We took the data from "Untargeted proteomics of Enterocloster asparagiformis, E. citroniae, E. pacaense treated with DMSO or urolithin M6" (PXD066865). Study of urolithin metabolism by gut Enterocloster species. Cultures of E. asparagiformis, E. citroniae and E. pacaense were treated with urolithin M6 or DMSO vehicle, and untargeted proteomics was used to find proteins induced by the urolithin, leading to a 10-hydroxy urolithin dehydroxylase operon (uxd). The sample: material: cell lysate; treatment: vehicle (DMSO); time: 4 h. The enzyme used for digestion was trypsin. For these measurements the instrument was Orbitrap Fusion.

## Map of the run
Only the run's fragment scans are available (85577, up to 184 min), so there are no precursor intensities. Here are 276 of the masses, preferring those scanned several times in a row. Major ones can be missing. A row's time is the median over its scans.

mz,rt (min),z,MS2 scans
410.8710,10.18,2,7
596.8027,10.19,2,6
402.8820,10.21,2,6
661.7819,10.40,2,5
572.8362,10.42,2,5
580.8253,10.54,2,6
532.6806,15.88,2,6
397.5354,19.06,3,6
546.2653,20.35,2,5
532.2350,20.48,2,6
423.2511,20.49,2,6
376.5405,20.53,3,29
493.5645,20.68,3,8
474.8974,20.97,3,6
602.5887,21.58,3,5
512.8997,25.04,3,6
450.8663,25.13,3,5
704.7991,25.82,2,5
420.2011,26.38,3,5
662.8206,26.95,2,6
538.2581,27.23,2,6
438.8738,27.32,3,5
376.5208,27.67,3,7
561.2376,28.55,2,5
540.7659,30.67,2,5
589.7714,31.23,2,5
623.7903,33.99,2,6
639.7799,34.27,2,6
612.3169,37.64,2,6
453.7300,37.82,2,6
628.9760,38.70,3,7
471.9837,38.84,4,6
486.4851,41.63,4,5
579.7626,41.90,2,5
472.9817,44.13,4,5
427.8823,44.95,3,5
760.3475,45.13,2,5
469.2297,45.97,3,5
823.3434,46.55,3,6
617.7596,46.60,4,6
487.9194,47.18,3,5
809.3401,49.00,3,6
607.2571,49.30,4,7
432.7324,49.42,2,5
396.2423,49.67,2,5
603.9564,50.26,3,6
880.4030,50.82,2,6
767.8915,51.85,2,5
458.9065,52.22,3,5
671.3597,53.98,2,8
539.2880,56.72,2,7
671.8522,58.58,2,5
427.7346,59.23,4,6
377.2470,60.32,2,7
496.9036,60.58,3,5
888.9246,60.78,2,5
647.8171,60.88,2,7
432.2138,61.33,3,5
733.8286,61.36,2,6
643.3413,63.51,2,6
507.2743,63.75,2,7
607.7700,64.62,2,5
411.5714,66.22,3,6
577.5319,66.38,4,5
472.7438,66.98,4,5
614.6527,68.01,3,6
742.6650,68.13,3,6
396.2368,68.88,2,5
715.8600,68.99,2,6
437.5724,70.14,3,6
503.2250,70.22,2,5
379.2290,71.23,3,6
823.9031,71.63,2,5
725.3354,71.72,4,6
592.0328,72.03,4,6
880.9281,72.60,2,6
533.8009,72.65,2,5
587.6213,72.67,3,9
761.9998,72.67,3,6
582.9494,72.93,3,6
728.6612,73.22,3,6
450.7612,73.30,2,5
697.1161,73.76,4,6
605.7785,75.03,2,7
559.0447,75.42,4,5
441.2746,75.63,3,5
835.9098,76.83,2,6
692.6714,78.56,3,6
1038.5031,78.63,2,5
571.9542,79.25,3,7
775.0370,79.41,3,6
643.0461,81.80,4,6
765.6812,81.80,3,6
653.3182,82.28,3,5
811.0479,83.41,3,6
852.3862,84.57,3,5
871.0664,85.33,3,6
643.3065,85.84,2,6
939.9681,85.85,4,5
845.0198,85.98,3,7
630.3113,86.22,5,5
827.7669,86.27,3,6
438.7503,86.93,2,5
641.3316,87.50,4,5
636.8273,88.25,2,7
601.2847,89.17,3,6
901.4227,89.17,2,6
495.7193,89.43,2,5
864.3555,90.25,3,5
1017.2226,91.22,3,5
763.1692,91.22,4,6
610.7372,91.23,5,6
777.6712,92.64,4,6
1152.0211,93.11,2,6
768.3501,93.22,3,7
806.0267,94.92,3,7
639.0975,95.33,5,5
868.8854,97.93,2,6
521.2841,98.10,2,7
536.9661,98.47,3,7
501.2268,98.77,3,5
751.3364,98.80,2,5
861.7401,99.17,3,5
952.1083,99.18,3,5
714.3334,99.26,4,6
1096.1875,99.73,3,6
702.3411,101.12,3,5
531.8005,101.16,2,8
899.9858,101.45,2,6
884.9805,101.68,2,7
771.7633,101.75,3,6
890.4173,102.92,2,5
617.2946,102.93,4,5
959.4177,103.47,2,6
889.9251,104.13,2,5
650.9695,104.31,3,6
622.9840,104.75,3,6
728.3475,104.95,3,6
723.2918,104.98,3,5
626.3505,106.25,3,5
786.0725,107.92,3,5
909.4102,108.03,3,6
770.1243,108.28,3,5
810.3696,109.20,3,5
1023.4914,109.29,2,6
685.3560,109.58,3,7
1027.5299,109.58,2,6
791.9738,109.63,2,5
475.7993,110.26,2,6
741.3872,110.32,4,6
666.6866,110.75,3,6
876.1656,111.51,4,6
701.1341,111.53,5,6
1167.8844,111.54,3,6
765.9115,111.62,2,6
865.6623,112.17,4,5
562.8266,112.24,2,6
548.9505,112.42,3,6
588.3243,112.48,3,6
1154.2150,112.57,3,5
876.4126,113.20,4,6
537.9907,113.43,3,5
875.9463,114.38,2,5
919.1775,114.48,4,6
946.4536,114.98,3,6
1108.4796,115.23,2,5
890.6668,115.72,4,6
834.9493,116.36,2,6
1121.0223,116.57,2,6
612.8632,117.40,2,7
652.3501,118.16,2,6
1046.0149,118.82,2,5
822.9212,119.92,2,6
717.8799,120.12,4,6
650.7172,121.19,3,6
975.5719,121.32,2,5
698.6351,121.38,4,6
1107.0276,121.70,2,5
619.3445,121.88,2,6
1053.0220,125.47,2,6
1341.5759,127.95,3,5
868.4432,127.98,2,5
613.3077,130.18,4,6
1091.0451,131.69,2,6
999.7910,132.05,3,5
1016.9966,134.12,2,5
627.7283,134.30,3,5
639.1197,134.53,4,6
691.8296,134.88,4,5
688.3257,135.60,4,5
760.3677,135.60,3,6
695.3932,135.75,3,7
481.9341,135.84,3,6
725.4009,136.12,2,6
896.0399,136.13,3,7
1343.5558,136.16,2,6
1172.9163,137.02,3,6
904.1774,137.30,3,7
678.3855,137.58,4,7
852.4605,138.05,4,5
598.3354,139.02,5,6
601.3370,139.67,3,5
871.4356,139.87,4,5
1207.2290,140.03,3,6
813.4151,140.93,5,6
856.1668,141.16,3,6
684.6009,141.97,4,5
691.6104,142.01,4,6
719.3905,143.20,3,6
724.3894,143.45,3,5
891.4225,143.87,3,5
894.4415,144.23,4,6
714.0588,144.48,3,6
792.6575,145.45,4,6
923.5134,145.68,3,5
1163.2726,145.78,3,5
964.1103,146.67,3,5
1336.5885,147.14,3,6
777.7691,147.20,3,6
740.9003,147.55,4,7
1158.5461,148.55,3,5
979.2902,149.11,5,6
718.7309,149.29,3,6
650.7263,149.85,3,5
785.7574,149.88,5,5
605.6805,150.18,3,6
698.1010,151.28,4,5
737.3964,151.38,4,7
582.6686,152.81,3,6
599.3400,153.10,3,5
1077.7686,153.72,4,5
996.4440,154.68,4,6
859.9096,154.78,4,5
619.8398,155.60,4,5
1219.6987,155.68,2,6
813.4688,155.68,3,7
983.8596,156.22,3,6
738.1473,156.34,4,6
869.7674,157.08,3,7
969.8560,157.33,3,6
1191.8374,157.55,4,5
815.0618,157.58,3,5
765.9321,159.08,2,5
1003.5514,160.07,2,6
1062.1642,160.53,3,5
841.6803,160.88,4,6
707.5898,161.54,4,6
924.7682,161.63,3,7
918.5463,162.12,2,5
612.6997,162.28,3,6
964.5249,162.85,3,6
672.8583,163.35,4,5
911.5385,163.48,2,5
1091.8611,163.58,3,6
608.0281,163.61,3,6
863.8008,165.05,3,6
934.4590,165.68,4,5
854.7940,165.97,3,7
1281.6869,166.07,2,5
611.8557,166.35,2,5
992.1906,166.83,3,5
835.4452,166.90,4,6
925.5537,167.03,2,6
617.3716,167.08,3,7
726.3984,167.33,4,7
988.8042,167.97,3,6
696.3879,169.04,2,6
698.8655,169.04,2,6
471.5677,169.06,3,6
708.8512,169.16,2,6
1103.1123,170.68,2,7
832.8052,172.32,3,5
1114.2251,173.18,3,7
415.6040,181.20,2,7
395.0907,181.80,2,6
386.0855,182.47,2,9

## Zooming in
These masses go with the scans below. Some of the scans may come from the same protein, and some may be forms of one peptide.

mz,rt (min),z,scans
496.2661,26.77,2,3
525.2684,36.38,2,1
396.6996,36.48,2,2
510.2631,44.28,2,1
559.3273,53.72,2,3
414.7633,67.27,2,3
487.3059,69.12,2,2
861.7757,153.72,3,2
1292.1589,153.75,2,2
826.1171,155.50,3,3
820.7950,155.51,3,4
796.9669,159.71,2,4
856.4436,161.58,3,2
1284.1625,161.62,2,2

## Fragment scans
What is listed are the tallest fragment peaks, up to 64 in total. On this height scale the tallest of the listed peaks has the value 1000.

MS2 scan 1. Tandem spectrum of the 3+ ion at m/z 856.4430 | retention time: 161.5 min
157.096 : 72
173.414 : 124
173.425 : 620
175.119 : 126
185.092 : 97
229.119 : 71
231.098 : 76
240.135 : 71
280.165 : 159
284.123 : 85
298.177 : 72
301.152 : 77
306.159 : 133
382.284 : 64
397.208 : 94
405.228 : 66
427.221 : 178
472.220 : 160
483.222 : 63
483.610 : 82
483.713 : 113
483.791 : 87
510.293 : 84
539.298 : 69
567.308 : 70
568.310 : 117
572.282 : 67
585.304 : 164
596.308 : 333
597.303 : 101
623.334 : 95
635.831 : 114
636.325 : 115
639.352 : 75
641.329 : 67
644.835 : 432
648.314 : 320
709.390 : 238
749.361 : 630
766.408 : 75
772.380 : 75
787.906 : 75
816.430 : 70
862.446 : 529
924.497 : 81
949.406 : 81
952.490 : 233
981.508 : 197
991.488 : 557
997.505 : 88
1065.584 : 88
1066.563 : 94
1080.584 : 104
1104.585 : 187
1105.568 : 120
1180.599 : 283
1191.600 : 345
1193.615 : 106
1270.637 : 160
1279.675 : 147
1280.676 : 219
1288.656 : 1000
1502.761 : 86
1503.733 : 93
Ions assigned: y1 +R (175.119) | y2 +M (306.159) | y3 +V (405.228) | y5 +NE (648.314) | y6 +T (749.361) | y7 +L (862.446) | y8 +E (991.488) | y9 +L (1104.585) | y10 +S (1191.600) | y11 +P (1288.656) | y11(2+) (644.835) | y13 +DV (1502.761) | b6 (483.222) | b7 +I (596.308) | b8 +I (709.390) | b9 +G (766.408) | b10 +W (952.490) | b11 +I (1065.584) | b12 +D (1180.599) | b13 +V (1279.675) | y11-H2O (1270.637) | y11-H2O(2+) (635.831) | y11-NH3(2+) (636.325) | a7 (568.310) | a10 (924.497) | PS-CO internal (157.096) | PS internal (185.092) | ID internal (229.119) | PSL-H2O internal (280.165) | PEG internal (284.123) | PSL internal (298.177) | PEGI internal (397.208) | PSLE internal (427.221) | GWID internal (472.220) | PEGII internal (510.293) | b13 13C (1280.676)
Putative peptide: AGAPEGIIGWIDVPSLELTNEVMR (confidence 99%)

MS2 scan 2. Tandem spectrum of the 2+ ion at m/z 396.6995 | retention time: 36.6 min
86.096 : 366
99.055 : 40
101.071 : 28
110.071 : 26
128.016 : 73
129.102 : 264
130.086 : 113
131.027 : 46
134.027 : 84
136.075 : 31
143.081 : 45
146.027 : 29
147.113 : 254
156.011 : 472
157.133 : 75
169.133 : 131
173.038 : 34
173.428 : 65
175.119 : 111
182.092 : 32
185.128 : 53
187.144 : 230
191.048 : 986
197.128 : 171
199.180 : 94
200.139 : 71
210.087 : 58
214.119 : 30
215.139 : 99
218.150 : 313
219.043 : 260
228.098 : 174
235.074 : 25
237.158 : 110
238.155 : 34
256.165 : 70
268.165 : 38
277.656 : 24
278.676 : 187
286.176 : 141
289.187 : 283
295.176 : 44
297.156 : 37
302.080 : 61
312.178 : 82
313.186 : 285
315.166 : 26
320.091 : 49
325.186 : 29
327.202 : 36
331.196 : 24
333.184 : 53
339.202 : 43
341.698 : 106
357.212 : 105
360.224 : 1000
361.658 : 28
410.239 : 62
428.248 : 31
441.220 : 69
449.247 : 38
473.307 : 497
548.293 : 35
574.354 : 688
Ions assigned: y1 +K (147.113) | y2 +A (218.150) | y3 +A (289.187) | y4 +A (360.224) | y5 +I (473.307) | y5(2+) (237.158) | y6 +T (574.354) | b2 +GC[+58.0055] (219.043) | b3 +T (320.091) | y1-H2O (129.102) | y1-NH3 (130.086) | y2-H2O (200.139) | y6-H2O(2+) (278.676) | b3-H2O (302.080) | a2 (191.048) | AA internal (143.081) | IA-CO internal (157.133) | IA internal (185.128) | TI-CO internal (187.144) | TI-H2O internal (197.128) | AAA internal (214.119) | TI internal (215.139) | IAA internal (256.165) | TIA-H2O internal (268.165) | TIA internal (286.176) | IAAA internal (327.202) | TIAA internal (357.212) | immonium L/I (86.096)
Putative peptide: GC[+58.0055]TIAAAK (confidence 90%)

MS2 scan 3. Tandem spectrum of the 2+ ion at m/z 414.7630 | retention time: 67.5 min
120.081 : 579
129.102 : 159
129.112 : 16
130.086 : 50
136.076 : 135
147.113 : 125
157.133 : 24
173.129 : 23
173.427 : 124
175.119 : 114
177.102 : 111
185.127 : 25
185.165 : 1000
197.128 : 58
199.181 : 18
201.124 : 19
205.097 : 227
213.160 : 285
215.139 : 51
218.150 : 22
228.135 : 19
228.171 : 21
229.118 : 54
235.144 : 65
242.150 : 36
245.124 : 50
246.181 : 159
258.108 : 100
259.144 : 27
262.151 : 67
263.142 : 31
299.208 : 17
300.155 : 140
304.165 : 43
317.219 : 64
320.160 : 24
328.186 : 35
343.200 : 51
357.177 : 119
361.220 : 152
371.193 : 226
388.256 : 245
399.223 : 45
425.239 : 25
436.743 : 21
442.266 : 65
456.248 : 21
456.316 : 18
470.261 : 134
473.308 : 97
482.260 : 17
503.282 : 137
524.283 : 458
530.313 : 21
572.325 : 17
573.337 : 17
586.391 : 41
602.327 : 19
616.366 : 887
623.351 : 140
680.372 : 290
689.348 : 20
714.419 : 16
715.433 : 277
Ions assigned: y1 +K (147.113) | y2 +V (246.181) | y3 +A (317.219) | y4 +A (388.256) | y5 +D (503.282) | y6 +L (616.366) | y7 +V (715.433) | b2 +IV (213.160) | y1-H2O (129.102) | y1-NH3 (130.086) | y2-H2O (228.171) | y3-H2O (299.208) | a2 (185.165) | LD-CO internal (201.124) | LD internal (229.118) | AAV internal (242.150) | DAA internal (258.108) | LDA internal (300.155) | VLD internal (328.186) | DAAV internal (357.177) | LDAA internal (371.193) | VLDA internal (399.223)
Putative peptide: IVLDAAVK (confidence 98%)

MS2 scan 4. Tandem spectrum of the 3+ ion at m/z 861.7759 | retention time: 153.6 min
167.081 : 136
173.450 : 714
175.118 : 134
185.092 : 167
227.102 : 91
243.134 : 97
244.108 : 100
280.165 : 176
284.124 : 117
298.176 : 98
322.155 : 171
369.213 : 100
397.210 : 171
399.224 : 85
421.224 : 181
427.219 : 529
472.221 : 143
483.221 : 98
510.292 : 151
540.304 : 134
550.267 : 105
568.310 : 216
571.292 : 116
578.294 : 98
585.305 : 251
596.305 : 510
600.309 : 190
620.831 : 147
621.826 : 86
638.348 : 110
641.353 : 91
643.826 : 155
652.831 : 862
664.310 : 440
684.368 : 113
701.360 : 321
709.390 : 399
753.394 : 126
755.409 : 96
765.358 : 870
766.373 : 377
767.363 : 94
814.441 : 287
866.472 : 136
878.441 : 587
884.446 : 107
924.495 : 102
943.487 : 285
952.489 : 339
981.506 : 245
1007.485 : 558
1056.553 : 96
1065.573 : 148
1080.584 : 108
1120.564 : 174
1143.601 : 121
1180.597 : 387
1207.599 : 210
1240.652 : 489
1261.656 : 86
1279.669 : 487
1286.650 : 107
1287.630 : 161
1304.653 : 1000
Relative to scan 1, this peptide measures about 16.00 Da heavier. Recurring here: scan 1's b6, b7, b8, b10, b11, b12, b13 and y1. Moved by the same mass: scan 1's y2 to 322.155, y3 to 421.224, y5 to 664.310, y6 to 765.358, y7 to 878.441.
Ions assigned: y1 +R (175.118) | y2 +M[+15.9949] (322.155) | y3 +V (421.224) | y4 +E (550.267) | y5 +N (664.310) | y6 +T (765.358) | y7 +L (878.441) | y8 +E (1007.485) | y9 +L (1120.564) | y10 +S (1207.599) | y11 +P (1304.653) | y11(2+) (652.831) | b6 (483.221) | b7 +I (596.305) | b8 +I (709.390) | b10 +GW (952.489) | b11 +I (1065.573) | b12 +D (1180.597) | b13 +V (1279.669) | y5-CH4SO (600.309) | y6-CH4SO (701.360) | y7-CH4SO (814.441) | y8-CH4SO (943.487) | y10-CH4SO (1143.601) | y11-CH4SO (1240.652) | y11-H2O (1286.650) | y11-NH3 (1287.630) | y11-CH4SO(2+) (620.831) | y11-H2O(2+) (643.826) | b7-H2O (578.294) | b13-H2O (1261.656) | a7 (568.310) | a10 (924.495) | PS-H2O internal (167.081) | PS internal (185.092) | PE internal (227.102) | LE internal (243.134) | GW internal (244.108) | PSL-H2O internal (280.165) | PEG internal (284.124) | PSL internal (298.176) | PEGI internal (397.210) | PSLE internal (427.219) | GWID internal (472.221) | PEGII internal (510.292) | PSLEL internal (540.304) | PSLELT internal (641.353)
Putative peptide: AGAPEGIIGWIDVPSLELTNEVM[+15.9949]R (confidence 99%)

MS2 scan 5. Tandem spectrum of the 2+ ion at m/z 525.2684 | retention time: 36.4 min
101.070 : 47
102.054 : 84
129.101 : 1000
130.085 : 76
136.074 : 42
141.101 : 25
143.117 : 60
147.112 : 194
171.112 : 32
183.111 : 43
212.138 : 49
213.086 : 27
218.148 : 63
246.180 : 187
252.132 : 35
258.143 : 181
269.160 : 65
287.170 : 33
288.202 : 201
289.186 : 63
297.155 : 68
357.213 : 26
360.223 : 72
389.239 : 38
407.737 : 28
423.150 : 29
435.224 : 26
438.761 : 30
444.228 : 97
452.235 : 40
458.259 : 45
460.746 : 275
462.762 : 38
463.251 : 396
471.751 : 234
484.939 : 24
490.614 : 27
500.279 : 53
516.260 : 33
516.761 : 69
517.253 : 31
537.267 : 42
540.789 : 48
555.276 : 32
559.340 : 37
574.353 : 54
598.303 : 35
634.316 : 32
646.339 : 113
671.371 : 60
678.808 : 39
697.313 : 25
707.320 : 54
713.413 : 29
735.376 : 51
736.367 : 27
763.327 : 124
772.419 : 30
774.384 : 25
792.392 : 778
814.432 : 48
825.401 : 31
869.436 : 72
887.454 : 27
Ions assigned: y1 +K (147.112) | y2 +A (218.148) | y3 +A (289.186) | y4 +A (360.223) | y6 +TI (574.353) | y7 +C[+58.0055] (735.376) | y8 +G (792.392) | b2 +AK[+58.0055] (258.143) | y1-H2O (129.101) | y1-NH3 (130.085) | y8-H2O (774.384) | b3-H2O (297.155) | a3 (287.170) | parent-H2O(2+) (516.260) | parent-NH3(2+) (516.761) | TIAA internal (357.213)
Putative peptide: AK[+58.0055]GC[+58.0055]TIAAAK (confidence 30%) or anything else (confidence 70%)

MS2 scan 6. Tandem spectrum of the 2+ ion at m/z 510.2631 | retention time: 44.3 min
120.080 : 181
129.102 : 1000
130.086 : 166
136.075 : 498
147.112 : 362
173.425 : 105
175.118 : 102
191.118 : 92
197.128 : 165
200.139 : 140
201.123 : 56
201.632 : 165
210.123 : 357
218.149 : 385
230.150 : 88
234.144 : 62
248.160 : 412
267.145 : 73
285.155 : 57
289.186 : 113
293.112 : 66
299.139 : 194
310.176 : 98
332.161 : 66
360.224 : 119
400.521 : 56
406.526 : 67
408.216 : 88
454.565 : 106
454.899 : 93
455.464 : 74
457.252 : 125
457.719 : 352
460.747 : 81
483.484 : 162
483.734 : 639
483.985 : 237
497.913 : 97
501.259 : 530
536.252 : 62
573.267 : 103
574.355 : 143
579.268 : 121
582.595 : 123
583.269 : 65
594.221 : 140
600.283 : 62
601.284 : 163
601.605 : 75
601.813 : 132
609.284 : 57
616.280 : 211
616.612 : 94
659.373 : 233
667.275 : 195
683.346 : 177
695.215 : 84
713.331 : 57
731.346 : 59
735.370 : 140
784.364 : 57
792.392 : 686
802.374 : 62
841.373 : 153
Ions assigned: y1 +K (147.112) | y2 +A (218.149) | y3 +A (289.186) | y4 +A (360.224) | y6 +TI (574.355) | y7 +C[+58.0055] (735.370) | y8 +G (792.392) | y9(2+) +K (460.747) | b3 +[+27.9949]-AKG (285.155) | b8 (802.374) | y1-H2O (129.102) | y1-NH3 (130.086) | y2-NH3 (201.123) | b2-H2O (210.123) | b3-H2O (267.145) | b7-H2O (713.331) | b8-H2O (784.364) | a2 (200.139) | parent-H2O(2+) (501.259)
Putative peptide: [+27.9949]-AKGC[+58.0055]TIAAAK (confidence 40%) or anything else (confidence 60%)

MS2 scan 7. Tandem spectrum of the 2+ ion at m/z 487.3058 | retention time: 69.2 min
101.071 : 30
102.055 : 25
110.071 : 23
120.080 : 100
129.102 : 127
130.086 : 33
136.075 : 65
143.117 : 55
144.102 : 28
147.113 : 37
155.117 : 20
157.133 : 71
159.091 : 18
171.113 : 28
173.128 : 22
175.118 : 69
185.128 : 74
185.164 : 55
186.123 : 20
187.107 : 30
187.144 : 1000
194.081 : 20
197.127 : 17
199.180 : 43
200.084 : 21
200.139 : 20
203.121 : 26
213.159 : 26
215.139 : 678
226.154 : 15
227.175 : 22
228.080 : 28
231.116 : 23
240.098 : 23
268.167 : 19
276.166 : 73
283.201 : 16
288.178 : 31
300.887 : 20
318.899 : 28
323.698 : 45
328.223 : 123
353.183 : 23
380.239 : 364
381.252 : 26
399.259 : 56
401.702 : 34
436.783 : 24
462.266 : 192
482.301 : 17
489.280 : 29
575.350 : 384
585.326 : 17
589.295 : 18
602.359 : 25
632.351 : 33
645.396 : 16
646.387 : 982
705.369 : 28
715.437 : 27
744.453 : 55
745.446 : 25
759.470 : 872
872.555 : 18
Ions assigned: y1 +R (175.118) | y2 +T (276.166) | y3 +K[+58.0055] (462.266) | y4 +L (575.350) | y4(2+) (288.178) | y5 +A (646.387) | y5(2+) (323.698) | y6 +I (759.470) | y6(2+) (380.239) | y7 +L (872.555) | y7(2+) (436.783) | b2 +TL (215.139) | b3 +I (328.223) | b4 +A (399.259) | b2-H2O (197.127) | b4-H2O (381.252) | a2 (187.144) | IA-CO internal (157.133) | IA internal (185.128) | LI-CO internal (199.180) | LI internal (227.175)
Putative peptide: TLIALK[+58.0055]TR (confidence 75%) or anything else (confidence 25%)

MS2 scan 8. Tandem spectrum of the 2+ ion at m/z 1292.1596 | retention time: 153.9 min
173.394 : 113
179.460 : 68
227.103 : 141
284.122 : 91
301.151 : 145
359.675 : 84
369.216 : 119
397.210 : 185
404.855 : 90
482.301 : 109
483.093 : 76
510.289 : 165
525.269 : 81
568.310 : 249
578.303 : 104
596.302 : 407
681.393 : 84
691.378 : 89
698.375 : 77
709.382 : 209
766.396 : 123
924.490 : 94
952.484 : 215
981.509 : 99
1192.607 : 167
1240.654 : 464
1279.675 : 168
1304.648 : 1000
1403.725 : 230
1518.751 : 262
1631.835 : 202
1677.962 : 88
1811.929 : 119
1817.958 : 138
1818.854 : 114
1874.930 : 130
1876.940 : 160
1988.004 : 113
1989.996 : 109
Same neutral mass as scan 4, in a different charge state and at about the same time. Shared peaks include scan 4's b7, b8, b10, b13 and y11.
Ions assigned: y11 (1304.648) | y12 +V (1403.725) | y13 +D (1518.751) | y14 +I (1631.835) | y16 +GW (1874.930) | y17 +I (1988.004) | y21(2+) (1192.607) | b7 (596.302) | b8 +I (709.382) | b9 +G (766.396) | b10 +W (952.484) | b13 +IDV (1279.675) | y11-CH4SO (1240.654) | b7-H2O (578.303) | b8-H2O (691.378) | a7 (568.310) | a8 (681.393) | a10 (924.490) | PE internal (227.103) | PEG internal (284.122) | PEGII internal (510.289)
Putative peptide: AGAPEGIIGWIDVPSLELTNEVM[+15.9949]R (confidence 90%)

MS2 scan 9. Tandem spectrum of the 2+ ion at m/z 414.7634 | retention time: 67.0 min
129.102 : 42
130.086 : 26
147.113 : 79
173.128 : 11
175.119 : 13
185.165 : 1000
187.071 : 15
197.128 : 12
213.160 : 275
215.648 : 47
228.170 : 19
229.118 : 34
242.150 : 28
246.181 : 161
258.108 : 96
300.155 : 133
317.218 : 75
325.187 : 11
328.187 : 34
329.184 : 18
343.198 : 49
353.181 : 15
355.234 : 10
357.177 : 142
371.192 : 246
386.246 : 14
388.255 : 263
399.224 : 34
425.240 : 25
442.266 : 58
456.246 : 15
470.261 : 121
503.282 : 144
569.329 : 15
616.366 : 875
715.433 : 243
Same precursor as scan 3 and at about the same time. The peaks in common include scan 3's b2, y1, y2, y3, y4, y5, y6 and y7.
Ions assigned: y1 +K (147.113) | y2 +V (246.181) | y3 +A (317.218) | y4 +A (388.255) | y5 +D (503.282) | y6 +L (616.366) | y7 +V (715.433) | b2 +IV (213.160) | y1-H2O (129.102) | y1-NH3 (130.086) | y2-H2O (228.170) | a2 (185.165) | DA internal (187.071) | LD internal (229.118) | AAV internal (242.150) | DAA internal (258.108) | LDA internal (300.155) | VLD internal (328.187) | DAAV internal (357.177) | LDAA internal (371.192) | VLDA internal (399.224)
Putative peptide: IVLDAAVK (confidence 99%)

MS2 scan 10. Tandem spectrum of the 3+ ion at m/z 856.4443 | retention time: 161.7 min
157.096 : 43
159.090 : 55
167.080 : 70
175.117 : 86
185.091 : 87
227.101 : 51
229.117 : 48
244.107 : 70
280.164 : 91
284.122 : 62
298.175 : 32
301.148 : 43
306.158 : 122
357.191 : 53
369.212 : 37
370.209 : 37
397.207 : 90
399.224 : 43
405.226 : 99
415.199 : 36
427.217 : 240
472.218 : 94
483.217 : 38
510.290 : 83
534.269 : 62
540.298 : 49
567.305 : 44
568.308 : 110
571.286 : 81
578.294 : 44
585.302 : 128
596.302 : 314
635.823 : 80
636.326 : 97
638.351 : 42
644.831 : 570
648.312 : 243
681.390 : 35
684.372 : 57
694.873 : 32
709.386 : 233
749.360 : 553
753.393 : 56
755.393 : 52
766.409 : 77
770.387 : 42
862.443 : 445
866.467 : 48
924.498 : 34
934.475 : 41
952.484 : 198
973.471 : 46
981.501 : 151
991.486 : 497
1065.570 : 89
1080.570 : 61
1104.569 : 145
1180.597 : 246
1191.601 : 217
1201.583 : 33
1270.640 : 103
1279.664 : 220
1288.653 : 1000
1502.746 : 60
The same precursor as scan 1 and at about the same time. The peaks in common include scan 1's y6, y7, y8, y9, y10, y11, y11(2+) and y13.
Ions assigned: y1 +R (175.117) | y2 +M (306.158) | y3 +V (405.226) | y4 +E (534.269) | y5 +N (648.312) | y6 +T (749.360) | y7 +L (862.443) | y8 +E (991.486) | y9 +L (1104.569) | y10 +S (1191.601) | y11 +P (1288.653) | y11(2+) (644.831) | y13 +DV (1502.746) | b6 (483.217) | b7 +I (596.302) | b8 +I (709.386) | b9 +G (766.409) | b10 +W (952.484) | b11 +I (1065.570) | b12 +D (1180.597) | b13 +V (1279.664) | y8-H2O (973.471) | y11-H2O (1270.640) | y11-H2O(2+) (635.823) | b7-H2O (578.294) | b10-H2O (934.475) | a7 (568.308) | a8 (681.390) | PS-CO internal (157.096) | PS-H2O internal (167.080) | PS internal (185.091) | PE internal (227.101) | ID internal (229.117) | GW internal (244.107) | PSL-H2O internal (280.164) | PEG internal (284.122) | PSL internal (298.175) | IGW internal (357.191) | PEGI internal (397.207) | WID internal (415.199) | PSLE internal (427.217) | GWID internal (472.218) | PEGII internal (510.290) | PSLEL internal (540.298) | immonium W (159.090) | y11-H2O(2+) 13C (636.326)
Putative peptide: AGAPEGIIGWIDVPSLELTNEVMR (confidence 99%)

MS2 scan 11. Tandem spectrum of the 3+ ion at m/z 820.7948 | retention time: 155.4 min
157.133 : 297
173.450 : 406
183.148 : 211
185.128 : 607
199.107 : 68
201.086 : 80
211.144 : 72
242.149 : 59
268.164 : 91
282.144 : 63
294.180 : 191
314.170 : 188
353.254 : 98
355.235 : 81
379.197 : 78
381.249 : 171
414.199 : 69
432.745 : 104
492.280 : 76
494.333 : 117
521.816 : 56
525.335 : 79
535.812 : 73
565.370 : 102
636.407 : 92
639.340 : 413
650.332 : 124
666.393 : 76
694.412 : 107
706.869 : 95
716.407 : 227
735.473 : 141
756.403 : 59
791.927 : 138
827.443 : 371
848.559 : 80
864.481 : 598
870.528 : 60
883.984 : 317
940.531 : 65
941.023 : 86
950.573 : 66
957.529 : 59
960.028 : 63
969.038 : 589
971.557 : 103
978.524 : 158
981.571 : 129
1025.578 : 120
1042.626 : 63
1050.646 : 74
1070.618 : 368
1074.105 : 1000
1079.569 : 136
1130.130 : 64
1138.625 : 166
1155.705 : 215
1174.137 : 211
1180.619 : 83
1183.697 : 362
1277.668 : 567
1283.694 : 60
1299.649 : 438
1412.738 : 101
Ions assigned: no ion series assigned
Putative peptide: unassigned

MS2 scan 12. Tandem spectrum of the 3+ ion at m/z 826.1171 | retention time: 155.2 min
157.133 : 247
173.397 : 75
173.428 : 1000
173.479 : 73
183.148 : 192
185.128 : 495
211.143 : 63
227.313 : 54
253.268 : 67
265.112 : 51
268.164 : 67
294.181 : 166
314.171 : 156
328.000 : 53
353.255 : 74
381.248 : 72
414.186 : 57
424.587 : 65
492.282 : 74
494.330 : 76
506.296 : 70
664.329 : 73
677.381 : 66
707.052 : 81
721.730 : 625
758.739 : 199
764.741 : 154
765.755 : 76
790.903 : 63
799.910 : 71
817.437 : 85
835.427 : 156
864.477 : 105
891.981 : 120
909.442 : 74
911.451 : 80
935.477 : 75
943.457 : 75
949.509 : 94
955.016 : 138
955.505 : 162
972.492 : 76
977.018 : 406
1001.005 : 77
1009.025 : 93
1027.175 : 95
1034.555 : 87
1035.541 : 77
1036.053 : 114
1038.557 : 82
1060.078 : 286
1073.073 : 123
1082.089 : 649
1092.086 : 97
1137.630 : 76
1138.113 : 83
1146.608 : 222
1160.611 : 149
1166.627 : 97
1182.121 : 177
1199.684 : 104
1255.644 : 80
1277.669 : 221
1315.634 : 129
Ions assigned: no ion series assigned
Putative peptide: unassigned

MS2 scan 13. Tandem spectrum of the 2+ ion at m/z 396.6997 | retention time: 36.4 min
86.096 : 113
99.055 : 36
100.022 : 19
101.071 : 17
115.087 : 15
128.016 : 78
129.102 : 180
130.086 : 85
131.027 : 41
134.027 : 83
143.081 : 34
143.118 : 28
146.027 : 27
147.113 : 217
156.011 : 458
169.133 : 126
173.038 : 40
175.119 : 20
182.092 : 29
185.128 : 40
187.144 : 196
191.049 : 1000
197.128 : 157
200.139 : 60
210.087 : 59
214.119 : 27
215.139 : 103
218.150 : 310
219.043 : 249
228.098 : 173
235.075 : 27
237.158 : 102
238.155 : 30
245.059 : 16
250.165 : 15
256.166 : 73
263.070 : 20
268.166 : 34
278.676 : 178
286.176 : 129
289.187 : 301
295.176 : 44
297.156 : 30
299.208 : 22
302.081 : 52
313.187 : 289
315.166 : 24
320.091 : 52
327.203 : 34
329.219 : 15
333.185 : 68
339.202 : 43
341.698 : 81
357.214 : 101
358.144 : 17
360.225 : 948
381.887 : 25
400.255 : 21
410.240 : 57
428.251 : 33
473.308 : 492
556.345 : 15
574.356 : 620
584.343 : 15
Same precursor as scan 2 and at about the same time. The peaks in common include that scan's b3, y1, y2, y3, y4, y5, y5(2+) and y6.
Ions assigned: y1 +K (147.113) | y2 +A (218.150) | y3 +A (289.187) | y4 +A (360.225) | y5 +I (473.308) | y5(2+) (237.158) | y6 +T (574.356) | b2 +GC[+58.0055] (219.043) | b3 +T (320.091) | y1-H2O (129.102) | y1-NH3 (130.086) | y2-H2O (200.139) | y6-H2O (556.345) | y6-H2O(2+) (278.676) | b3-H2O (302.081) | a2 (191.049) | AA-CO internal (115.087) | AA internal (143.081) | IA internal (185.128) | TI-CO internal (187.144) | TI-H2O internal (197.128) | AAA internal (214.119) | TI internal (215.139) | C[+58.0055]T-CO internal (235.075) | C[+58.0055]T-H2O internal (245.059) | IAA internal (256.166) | C[+58.0055]T internal (263.070) | TIA-H2O internal (268.166) | TIA internal (286.176) | IAAA internal (327.203) | TIAA internal (357.214) | immonium L/I (86.096)
Putative peptide: GC[+58.0055]TIAAAK (confidence 90%)

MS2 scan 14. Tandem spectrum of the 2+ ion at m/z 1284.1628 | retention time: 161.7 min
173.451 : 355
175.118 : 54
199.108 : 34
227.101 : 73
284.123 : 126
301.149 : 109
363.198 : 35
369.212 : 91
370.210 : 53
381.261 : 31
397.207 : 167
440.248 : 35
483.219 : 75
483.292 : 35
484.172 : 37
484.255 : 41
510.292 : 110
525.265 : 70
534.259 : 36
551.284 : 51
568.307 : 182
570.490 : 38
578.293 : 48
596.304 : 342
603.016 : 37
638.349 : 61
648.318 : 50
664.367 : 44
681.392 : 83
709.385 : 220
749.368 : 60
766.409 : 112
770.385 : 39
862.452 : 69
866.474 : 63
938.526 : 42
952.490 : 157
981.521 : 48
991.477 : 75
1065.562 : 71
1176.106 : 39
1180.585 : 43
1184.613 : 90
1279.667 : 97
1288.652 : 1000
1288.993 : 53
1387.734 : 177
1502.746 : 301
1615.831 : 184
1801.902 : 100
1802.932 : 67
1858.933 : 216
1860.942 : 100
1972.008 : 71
The same neutral mass as scan 10, at another charge and at about the same time. Recurring here: scan 10's b13, y1, y5, y6, y7, y8, y11 and y13.
Ions assigned: y1 +R (175.118) | y5 (648.318) | y6 +T (749.368) | y7 +L (862.452) | y8 +E (991.477) | y11 +PSL (1288.652) | y12 +V (1387.734) | y13 +D (1502.746) | y14 +I (1615.831) | y15 +W (1801.902) | y16 +G (1858.933) | y17 +I (1972.008) | y21(2+) (1184.613) | b6 (483.219) | b7 +I (596.304) | b8 +I (709.385) | b9 +G (766.409) | b10 +W (952.490) | b11 +I (1065.562) | b12 +D (1180.585) | b13 +V (1279.667) | y21-NH3(2+) (1176.106) | b7-H2O (578.293) | a7 (568.307) | a8 (681.392) | PE-CO internal (199.108) | PE internal (227.101) | PEG internal (284.123) | PEGI internal (397.207) | PEGII internal (510.292)
Putative peptide: AGAPEGIIGWIDVPSLELTNEVMR (confidence 99%)

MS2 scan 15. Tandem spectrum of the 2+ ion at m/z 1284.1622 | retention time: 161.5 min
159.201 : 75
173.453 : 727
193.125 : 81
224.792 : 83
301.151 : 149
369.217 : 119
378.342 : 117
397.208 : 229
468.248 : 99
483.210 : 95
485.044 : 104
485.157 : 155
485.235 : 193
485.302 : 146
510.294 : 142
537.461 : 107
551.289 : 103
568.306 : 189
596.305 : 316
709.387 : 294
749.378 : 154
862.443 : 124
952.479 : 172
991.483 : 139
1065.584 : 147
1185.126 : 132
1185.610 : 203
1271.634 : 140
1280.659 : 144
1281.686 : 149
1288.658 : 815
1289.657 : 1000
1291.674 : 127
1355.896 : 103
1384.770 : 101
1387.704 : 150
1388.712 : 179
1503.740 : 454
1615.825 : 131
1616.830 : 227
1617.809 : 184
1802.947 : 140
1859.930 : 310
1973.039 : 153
The same precursor as scan 14 and at about the same time. Shared peaks include scan 14's b8, b10, b11, y7, y8, y11, y12 and y14.
Ions assigned: y7 (862.443) | y8 +E (991.483) | y11 +PSL (1288.658) | y12 +V (1387.704) | y14 +ID (1615.825) | b6 (483.210) | b7 +I (596.305) | b8 +I (709.387) | b10 +GW (952.479) | b11 +I (1065.584) | y11-NH3 (1271.634) | a7 (568.306) | PEGI internal (397.208) | PEGII internal (510.294) | y11 13C (1289.657) | y12 13C (1388.712) | y14 13C (1616.830)
Putative peptide: AGAPEGIIGWIDVPSLELTNEVMR (confidence 90%)

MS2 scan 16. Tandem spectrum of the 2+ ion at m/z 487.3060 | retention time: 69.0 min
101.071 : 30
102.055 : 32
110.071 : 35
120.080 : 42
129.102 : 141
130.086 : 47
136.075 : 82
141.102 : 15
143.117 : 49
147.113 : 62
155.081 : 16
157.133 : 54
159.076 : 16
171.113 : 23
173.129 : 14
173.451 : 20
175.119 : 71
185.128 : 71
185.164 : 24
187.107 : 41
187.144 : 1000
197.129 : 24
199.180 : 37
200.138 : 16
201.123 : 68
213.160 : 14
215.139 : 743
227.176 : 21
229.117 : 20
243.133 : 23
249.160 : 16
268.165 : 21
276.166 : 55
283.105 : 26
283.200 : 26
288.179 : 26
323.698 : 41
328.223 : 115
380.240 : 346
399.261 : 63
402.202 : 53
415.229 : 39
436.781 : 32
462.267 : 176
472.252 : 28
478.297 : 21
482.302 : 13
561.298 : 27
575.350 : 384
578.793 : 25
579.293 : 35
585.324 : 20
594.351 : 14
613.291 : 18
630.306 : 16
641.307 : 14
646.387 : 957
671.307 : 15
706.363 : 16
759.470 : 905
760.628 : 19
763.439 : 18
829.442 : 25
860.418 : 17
Ions assigned: y1 +R (175.119) | y2 +T (276.166) | y3 +K[+58.0055] (462.267) | y4 +L (575.350) | y4(2+) (288.179) | y5 +A (646.387) | y5(2+) (323.698) | y6 +I (759.470) | y6(2+) (380.240) | y7(2+) +L (436.781) | b2 +TL (215.139) | b3 +I (328.223) | b4 +A (399.261) | b2-H2O (197.129) | a2 (187.144) | parent-H2O(2+) (478.297) | IA-CO internal (157.133) | IA internal (185.128) | LI-CO internal (199.180) | LI internal (227.176)
Putative peptide: TLIALK[+58.0055]TR (confidence 75%) or anything else (confidence 25%)

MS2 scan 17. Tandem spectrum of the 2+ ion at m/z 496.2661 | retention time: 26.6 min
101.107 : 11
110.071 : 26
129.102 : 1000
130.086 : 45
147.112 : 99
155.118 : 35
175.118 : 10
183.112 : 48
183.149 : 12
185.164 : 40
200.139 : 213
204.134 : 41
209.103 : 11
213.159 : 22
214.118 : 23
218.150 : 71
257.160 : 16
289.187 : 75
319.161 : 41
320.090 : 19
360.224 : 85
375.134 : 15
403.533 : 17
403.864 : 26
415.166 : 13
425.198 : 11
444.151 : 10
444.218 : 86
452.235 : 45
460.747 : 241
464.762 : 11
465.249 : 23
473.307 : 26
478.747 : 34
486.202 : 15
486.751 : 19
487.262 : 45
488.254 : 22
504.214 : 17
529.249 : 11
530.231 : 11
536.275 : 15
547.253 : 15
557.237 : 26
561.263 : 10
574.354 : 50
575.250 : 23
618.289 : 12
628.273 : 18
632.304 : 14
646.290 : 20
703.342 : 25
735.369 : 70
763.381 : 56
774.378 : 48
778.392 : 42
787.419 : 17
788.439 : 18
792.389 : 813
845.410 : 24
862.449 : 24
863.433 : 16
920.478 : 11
Relative to scan 13, this peptide measures about 199.13 Da heavier. The peaks in common include that scan's y1, y2, y3, y4, y5 and y6.
Ions assigned: y1 +K (147.112) | y2 +A (218.150) | y3 +A (289.187) | y4 +A (360.224) | y5 +I (473.307) | y6 +T (574.354) | y7 +C[+58.0055] (735.369) | y8 +G (792.389) | y9 +K (920.478) | y9(2+) (460.747) | b2 +AK (200.139) | b3 +G (257.160) | b6 +C[+58.0055]TI (632.304) | b7 +A (703.342) | b8 +A (774.378) | b9 +A (845.410) | y1-H2O (129.102) | y1-NH3 (130.086) | y9-NH3(2+) (452.235) | b2-NH3 (183.112) | parent-H2O(2+) (487.262) | AAA internal (214.118) | GC[+58.0055]T internal (320.090) | immonium K (101.107)
Putative peptide: AKGC[+58.0055]TIAAAK (confidence 90%)

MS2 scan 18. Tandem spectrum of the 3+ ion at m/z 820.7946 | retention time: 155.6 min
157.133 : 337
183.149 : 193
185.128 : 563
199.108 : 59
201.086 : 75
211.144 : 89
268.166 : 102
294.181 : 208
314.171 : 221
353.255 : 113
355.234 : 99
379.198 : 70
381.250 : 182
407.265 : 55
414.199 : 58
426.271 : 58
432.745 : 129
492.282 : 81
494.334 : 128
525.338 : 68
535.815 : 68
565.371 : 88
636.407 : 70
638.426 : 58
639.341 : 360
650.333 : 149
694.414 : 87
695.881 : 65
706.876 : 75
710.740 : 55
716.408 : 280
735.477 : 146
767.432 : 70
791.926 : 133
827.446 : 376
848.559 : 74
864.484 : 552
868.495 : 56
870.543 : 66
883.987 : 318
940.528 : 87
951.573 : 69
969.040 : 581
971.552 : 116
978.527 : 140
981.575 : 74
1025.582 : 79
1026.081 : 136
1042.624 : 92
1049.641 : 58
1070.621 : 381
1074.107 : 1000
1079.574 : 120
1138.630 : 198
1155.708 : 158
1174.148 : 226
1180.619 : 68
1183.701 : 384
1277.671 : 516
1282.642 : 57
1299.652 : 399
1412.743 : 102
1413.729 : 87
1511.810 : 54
Ions assigned: no ion series assigned
Putative peptide: no reliable match

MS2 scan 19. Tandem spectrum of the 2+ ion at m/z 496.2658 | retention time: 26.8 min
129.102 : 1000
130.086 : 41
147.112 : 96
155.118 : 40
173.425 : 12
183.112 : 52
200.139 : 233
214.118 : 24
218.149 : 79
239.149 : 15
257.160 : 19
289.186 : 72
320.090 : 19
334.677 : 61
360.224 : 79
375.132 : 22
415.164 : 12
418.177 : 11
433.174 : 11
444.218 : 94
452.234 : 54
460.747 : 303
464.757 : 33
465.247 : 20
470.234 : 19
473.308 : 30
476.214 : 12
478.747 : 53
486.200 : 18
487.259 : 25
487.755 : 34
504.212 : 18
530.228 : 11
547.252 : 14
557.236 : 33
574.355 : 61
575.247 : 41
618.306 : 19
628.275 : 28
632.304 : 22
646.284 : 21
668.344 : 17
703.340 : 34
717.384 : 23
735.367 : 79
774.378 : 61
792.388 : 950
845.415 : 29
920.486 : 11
Same precursor as scan 17 and at about the same time. Shared peaks include that scan's y3, y4, y5, y6, y7, y8, y9 and y9(2+).
Ions assigned: y1 +K (147.112) | y2 +A (218.149) | y3 +A (289.186) | y4 +A (360.224) | y5 +I (473.308) | y6 +T (574.355) | y7 +C[+58.0055] (735.367) | y8 +G (792.388) | y9 +K (920.486) | y9(2+) (460.747) | b2 +AK (200.139) | b3 +G (257.160) | b4 +C[+58.0055] (418.177) | b6 +TI (632.304) | b7 +A (703.340) | b8 +A (774.378) | b9 +A (845.415) | y1-H2O (129.102) | y1-NH3 (130.086) | y9-NH3(2+) (452.234) | b2-NH3 (183.112) | b3-H2O (239.149) | parent-H2O(2+) (487.259) | parent-NH3(2+) (487.755) | AAA internal (214.118) | GC[+58.0055]T internal (320.090) | GC[+58.0055]TI internal (433.174)
Putative peptide: AKGC[+58.0055]TIAAAK (confidence 90%)

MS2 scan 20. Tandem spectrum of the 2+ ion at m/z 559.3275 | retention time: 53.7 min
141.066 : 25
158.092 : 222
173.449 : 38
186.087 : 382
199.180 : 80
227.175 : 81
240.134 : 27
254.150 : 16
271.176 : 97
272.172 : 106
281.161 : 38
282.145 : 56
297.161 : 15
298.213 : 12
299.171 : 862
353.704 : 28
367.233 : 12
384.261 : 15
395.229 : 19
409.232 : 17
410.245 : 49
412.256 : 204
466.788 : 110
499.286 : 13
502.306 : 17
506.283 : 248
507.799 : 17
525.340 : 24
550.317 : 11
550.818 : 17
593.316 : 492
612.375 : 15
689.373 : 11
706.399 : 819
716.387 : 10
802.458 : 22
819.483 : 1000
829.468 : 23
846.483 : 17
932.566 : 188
Ions assigned: y2 +PR (272.172) | y3 +H (409.232) | y4 +P (506.283) | y5 +S (593.316) | y5(2+) (297.161) | y6 +I (706.399) | y6(2+) (353.704) | y7 +I (819.483) | y7(2+) (410.245) | y8 +I (932.566) | y8(2+) (466.788) | y9(2+) +A (502.306) | b2 +NA (186.087) | b3 +I (299.171) | b4 +I (412.256) | b5 +I (525.340) | b6 +S (612.375) | b8 +PH (846.483) | y6-NH3 (689.373) | y7-NH3 (802.458) | b3-H2O (281.161) | b3-NH3 (282.145) | b4-NH3 (395.229) | a2 (158.092) | a3 (271.176) | a4 (384.261) | parent-H2O(2+) (550.317) | parent-NH3(2+) (550.818) | II-CO internal (199.180) | II internal (227.175) | AII internal (298.213)
Putative peptide: NAIIISPHPR (confidence 99%)

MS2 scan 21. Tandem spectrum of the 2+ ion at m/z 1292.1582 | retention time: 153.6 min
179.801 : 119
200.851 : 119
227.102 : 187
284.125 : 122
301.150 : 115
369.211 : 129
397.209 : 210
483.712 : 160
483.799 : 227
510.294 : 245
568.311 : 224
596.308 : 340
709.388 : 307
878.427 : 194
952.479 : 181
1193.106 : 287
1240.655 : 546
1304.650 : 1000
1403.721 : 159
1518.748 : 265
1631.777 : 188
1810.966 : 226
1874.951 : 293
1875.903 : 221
The same precursor as scan 8 and at about the same time. Recurring here: scan 8's b7, b8, b10, y11, y12, y13 and y16.
Ions assigned: y7 (878.427) | y11 (1304.650) | y12 +V (1403.721) | y13 +D (1518.748) | y16 +GWI (1874.951) | b7 (596.308) | b8 +I (709.388) | b10 +GW (952.479) | y11-CH4SO (1240.655) | a7 (568.311) | PE internal (227.102) | PEG internal (284.125) | PEGI internal (397.209) | PEGII internal (510.294)
Putative peptide: AGAPEGIIGWIDVPSLELTNEVM[+15.9949]R (confidence 90%)

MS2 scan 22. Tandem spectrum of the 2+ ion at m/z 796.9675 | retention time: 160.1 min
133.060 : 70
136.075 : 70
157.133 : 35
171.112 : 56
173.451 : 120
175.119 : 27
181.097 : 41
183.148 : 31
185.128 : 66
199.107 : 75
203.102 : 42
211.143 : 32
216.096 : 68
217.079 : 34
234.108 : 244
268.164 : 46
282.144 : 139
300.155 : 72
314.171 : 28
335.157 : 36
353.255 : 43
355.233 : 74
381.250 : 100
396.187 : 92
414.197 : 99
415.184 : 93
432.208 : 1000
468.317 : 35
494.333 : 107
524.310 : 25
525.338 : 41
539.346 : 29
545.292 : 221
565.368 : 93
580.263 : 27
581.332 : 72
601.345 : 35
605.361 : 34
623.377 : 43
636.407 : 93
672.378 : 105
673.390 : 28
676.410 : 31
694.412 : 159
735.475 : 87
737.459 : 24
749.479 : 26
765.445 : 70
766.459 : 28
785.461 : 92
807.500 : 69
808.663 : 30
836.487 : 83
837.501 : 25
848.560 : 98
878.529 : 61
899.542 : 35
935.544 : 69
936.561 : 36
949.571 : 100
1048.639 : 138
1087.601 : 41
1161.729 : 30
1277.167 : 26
Ions assigned: y1 +N (133.060) | y2 +T (234.108) | y3 +T (335.157) | y4 +P (432.208) | y5 +I (545.292) | b2 +IA (185.128) | b3 +E (314.171) | b5 +PI (524.310) | b6 +G (581.332) | b7 +L (694.412) | b8 +I (807.500) | b9 +A (878.529) | b10 +A (949.571) | b11 +V (1048.639) | b12 +I (1161.729) | y2-H2O (216.096) | y2-NH3 (217.079) | y4-H2O (414.197) | y4-NH3 (415.184) | b7-H2O (676.410) | a2 (157.133) | IG internal (171.112) | PT-H2O internal (181.097) | PI-CO internal (183.148) | PT internal (199.107) | TT internal (203.102) | PI internal (211.143) | PIG internal (268.164) | PTT-H2O internal (282.144) | PTT internal (300.155) | GLIA internal (355.233) | PIGL internal (381.250) | PIGLI internal (494.333) | PIGLIA internal (565.368)
Putative peptide: IAEPIGLIAAVIPTTN (confidence 99%)

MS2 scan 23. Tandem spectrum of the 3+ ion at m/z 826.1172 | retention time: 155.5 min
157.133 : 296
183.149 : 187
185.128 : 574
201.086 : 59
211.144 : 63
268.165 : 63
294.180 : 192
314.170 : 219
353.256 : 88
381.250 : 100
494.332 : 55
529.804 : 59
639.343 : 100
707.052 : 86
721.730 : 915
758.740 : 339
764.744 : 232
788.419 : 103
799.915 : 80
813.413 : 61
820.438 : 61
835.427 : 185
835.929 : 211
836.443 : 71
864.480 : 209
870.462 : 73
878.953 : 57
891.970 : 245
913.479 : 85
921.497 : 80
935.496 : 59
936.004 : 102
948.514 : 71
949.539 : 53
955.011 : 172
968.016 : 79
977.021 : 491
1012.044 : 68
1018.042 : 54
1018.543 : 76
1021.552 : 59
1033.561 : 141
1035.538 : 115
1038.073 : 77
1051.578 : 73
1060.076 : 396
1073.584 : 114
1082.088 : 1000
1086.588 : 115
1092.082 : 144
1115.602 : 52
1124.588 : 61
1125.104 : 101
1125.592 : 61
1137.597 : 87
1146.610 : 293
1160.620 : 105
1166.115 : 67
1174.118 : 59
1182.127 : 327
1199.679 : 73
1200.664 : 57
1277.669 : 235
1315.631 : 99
Ions assigned: no ion series assigned
Putative peptide: unidentified

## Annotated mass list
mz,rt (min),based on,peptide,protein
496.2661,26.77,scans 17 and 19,AKGC[+58.0055]TIAAAK,adhE
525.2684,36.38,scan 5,AK[+58.0055]GC[+58.0055]TIAAAK (only a guess),"adhE, if the peptide is right"
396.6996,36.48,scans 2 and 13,GC[+58.0055]TIAAAK,adhE
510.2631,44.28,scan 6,[+27.9949]-AKGC[+58.0055]TIAAAK (only a guess),"adhE, if the peptide is right"
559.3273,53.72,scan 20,NAIIISPHPR,adhE
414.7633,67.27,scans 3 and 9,IVLDAAVK,adhE
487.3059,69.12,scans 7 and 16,TLIALK[+58.0055]TR (uncertain),"adhE, if the peptide is right"
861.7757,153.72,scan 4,AGAPEGIIGWIDVPSLELTNEVM[+15.9949]R,adhE
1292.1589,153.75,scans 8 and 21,AGAPEGIIGWIDVPSLELTNEVM[+15.9949]R,adhE
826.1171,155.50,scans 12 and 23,unknown,-
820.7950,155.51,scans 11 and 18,unknown,-
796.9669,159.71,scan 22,IAEPIGLIAAVIPTTN,adhE
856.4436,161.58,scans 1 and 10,AGAPEGIIGWIDVPSLELTNEVMR,adhE
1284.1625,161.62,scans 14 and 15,AGAPEGIIGWIDVPSLELTNEVMR,adhE

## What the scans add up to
- Scans 1, 2, 3, 4, 8, 9, 10, 13, 14, 15, 17, 19, 20, 21 and 22: 6 peptides of Aldehyde-alcohol dehydrogenase (adhE, A0ABV1D561, Enterocloster hominis). These scans cover residues 110-125 and 142-193 of its 870 residues. Scans 5, 6, 7 and 16 may belong here too.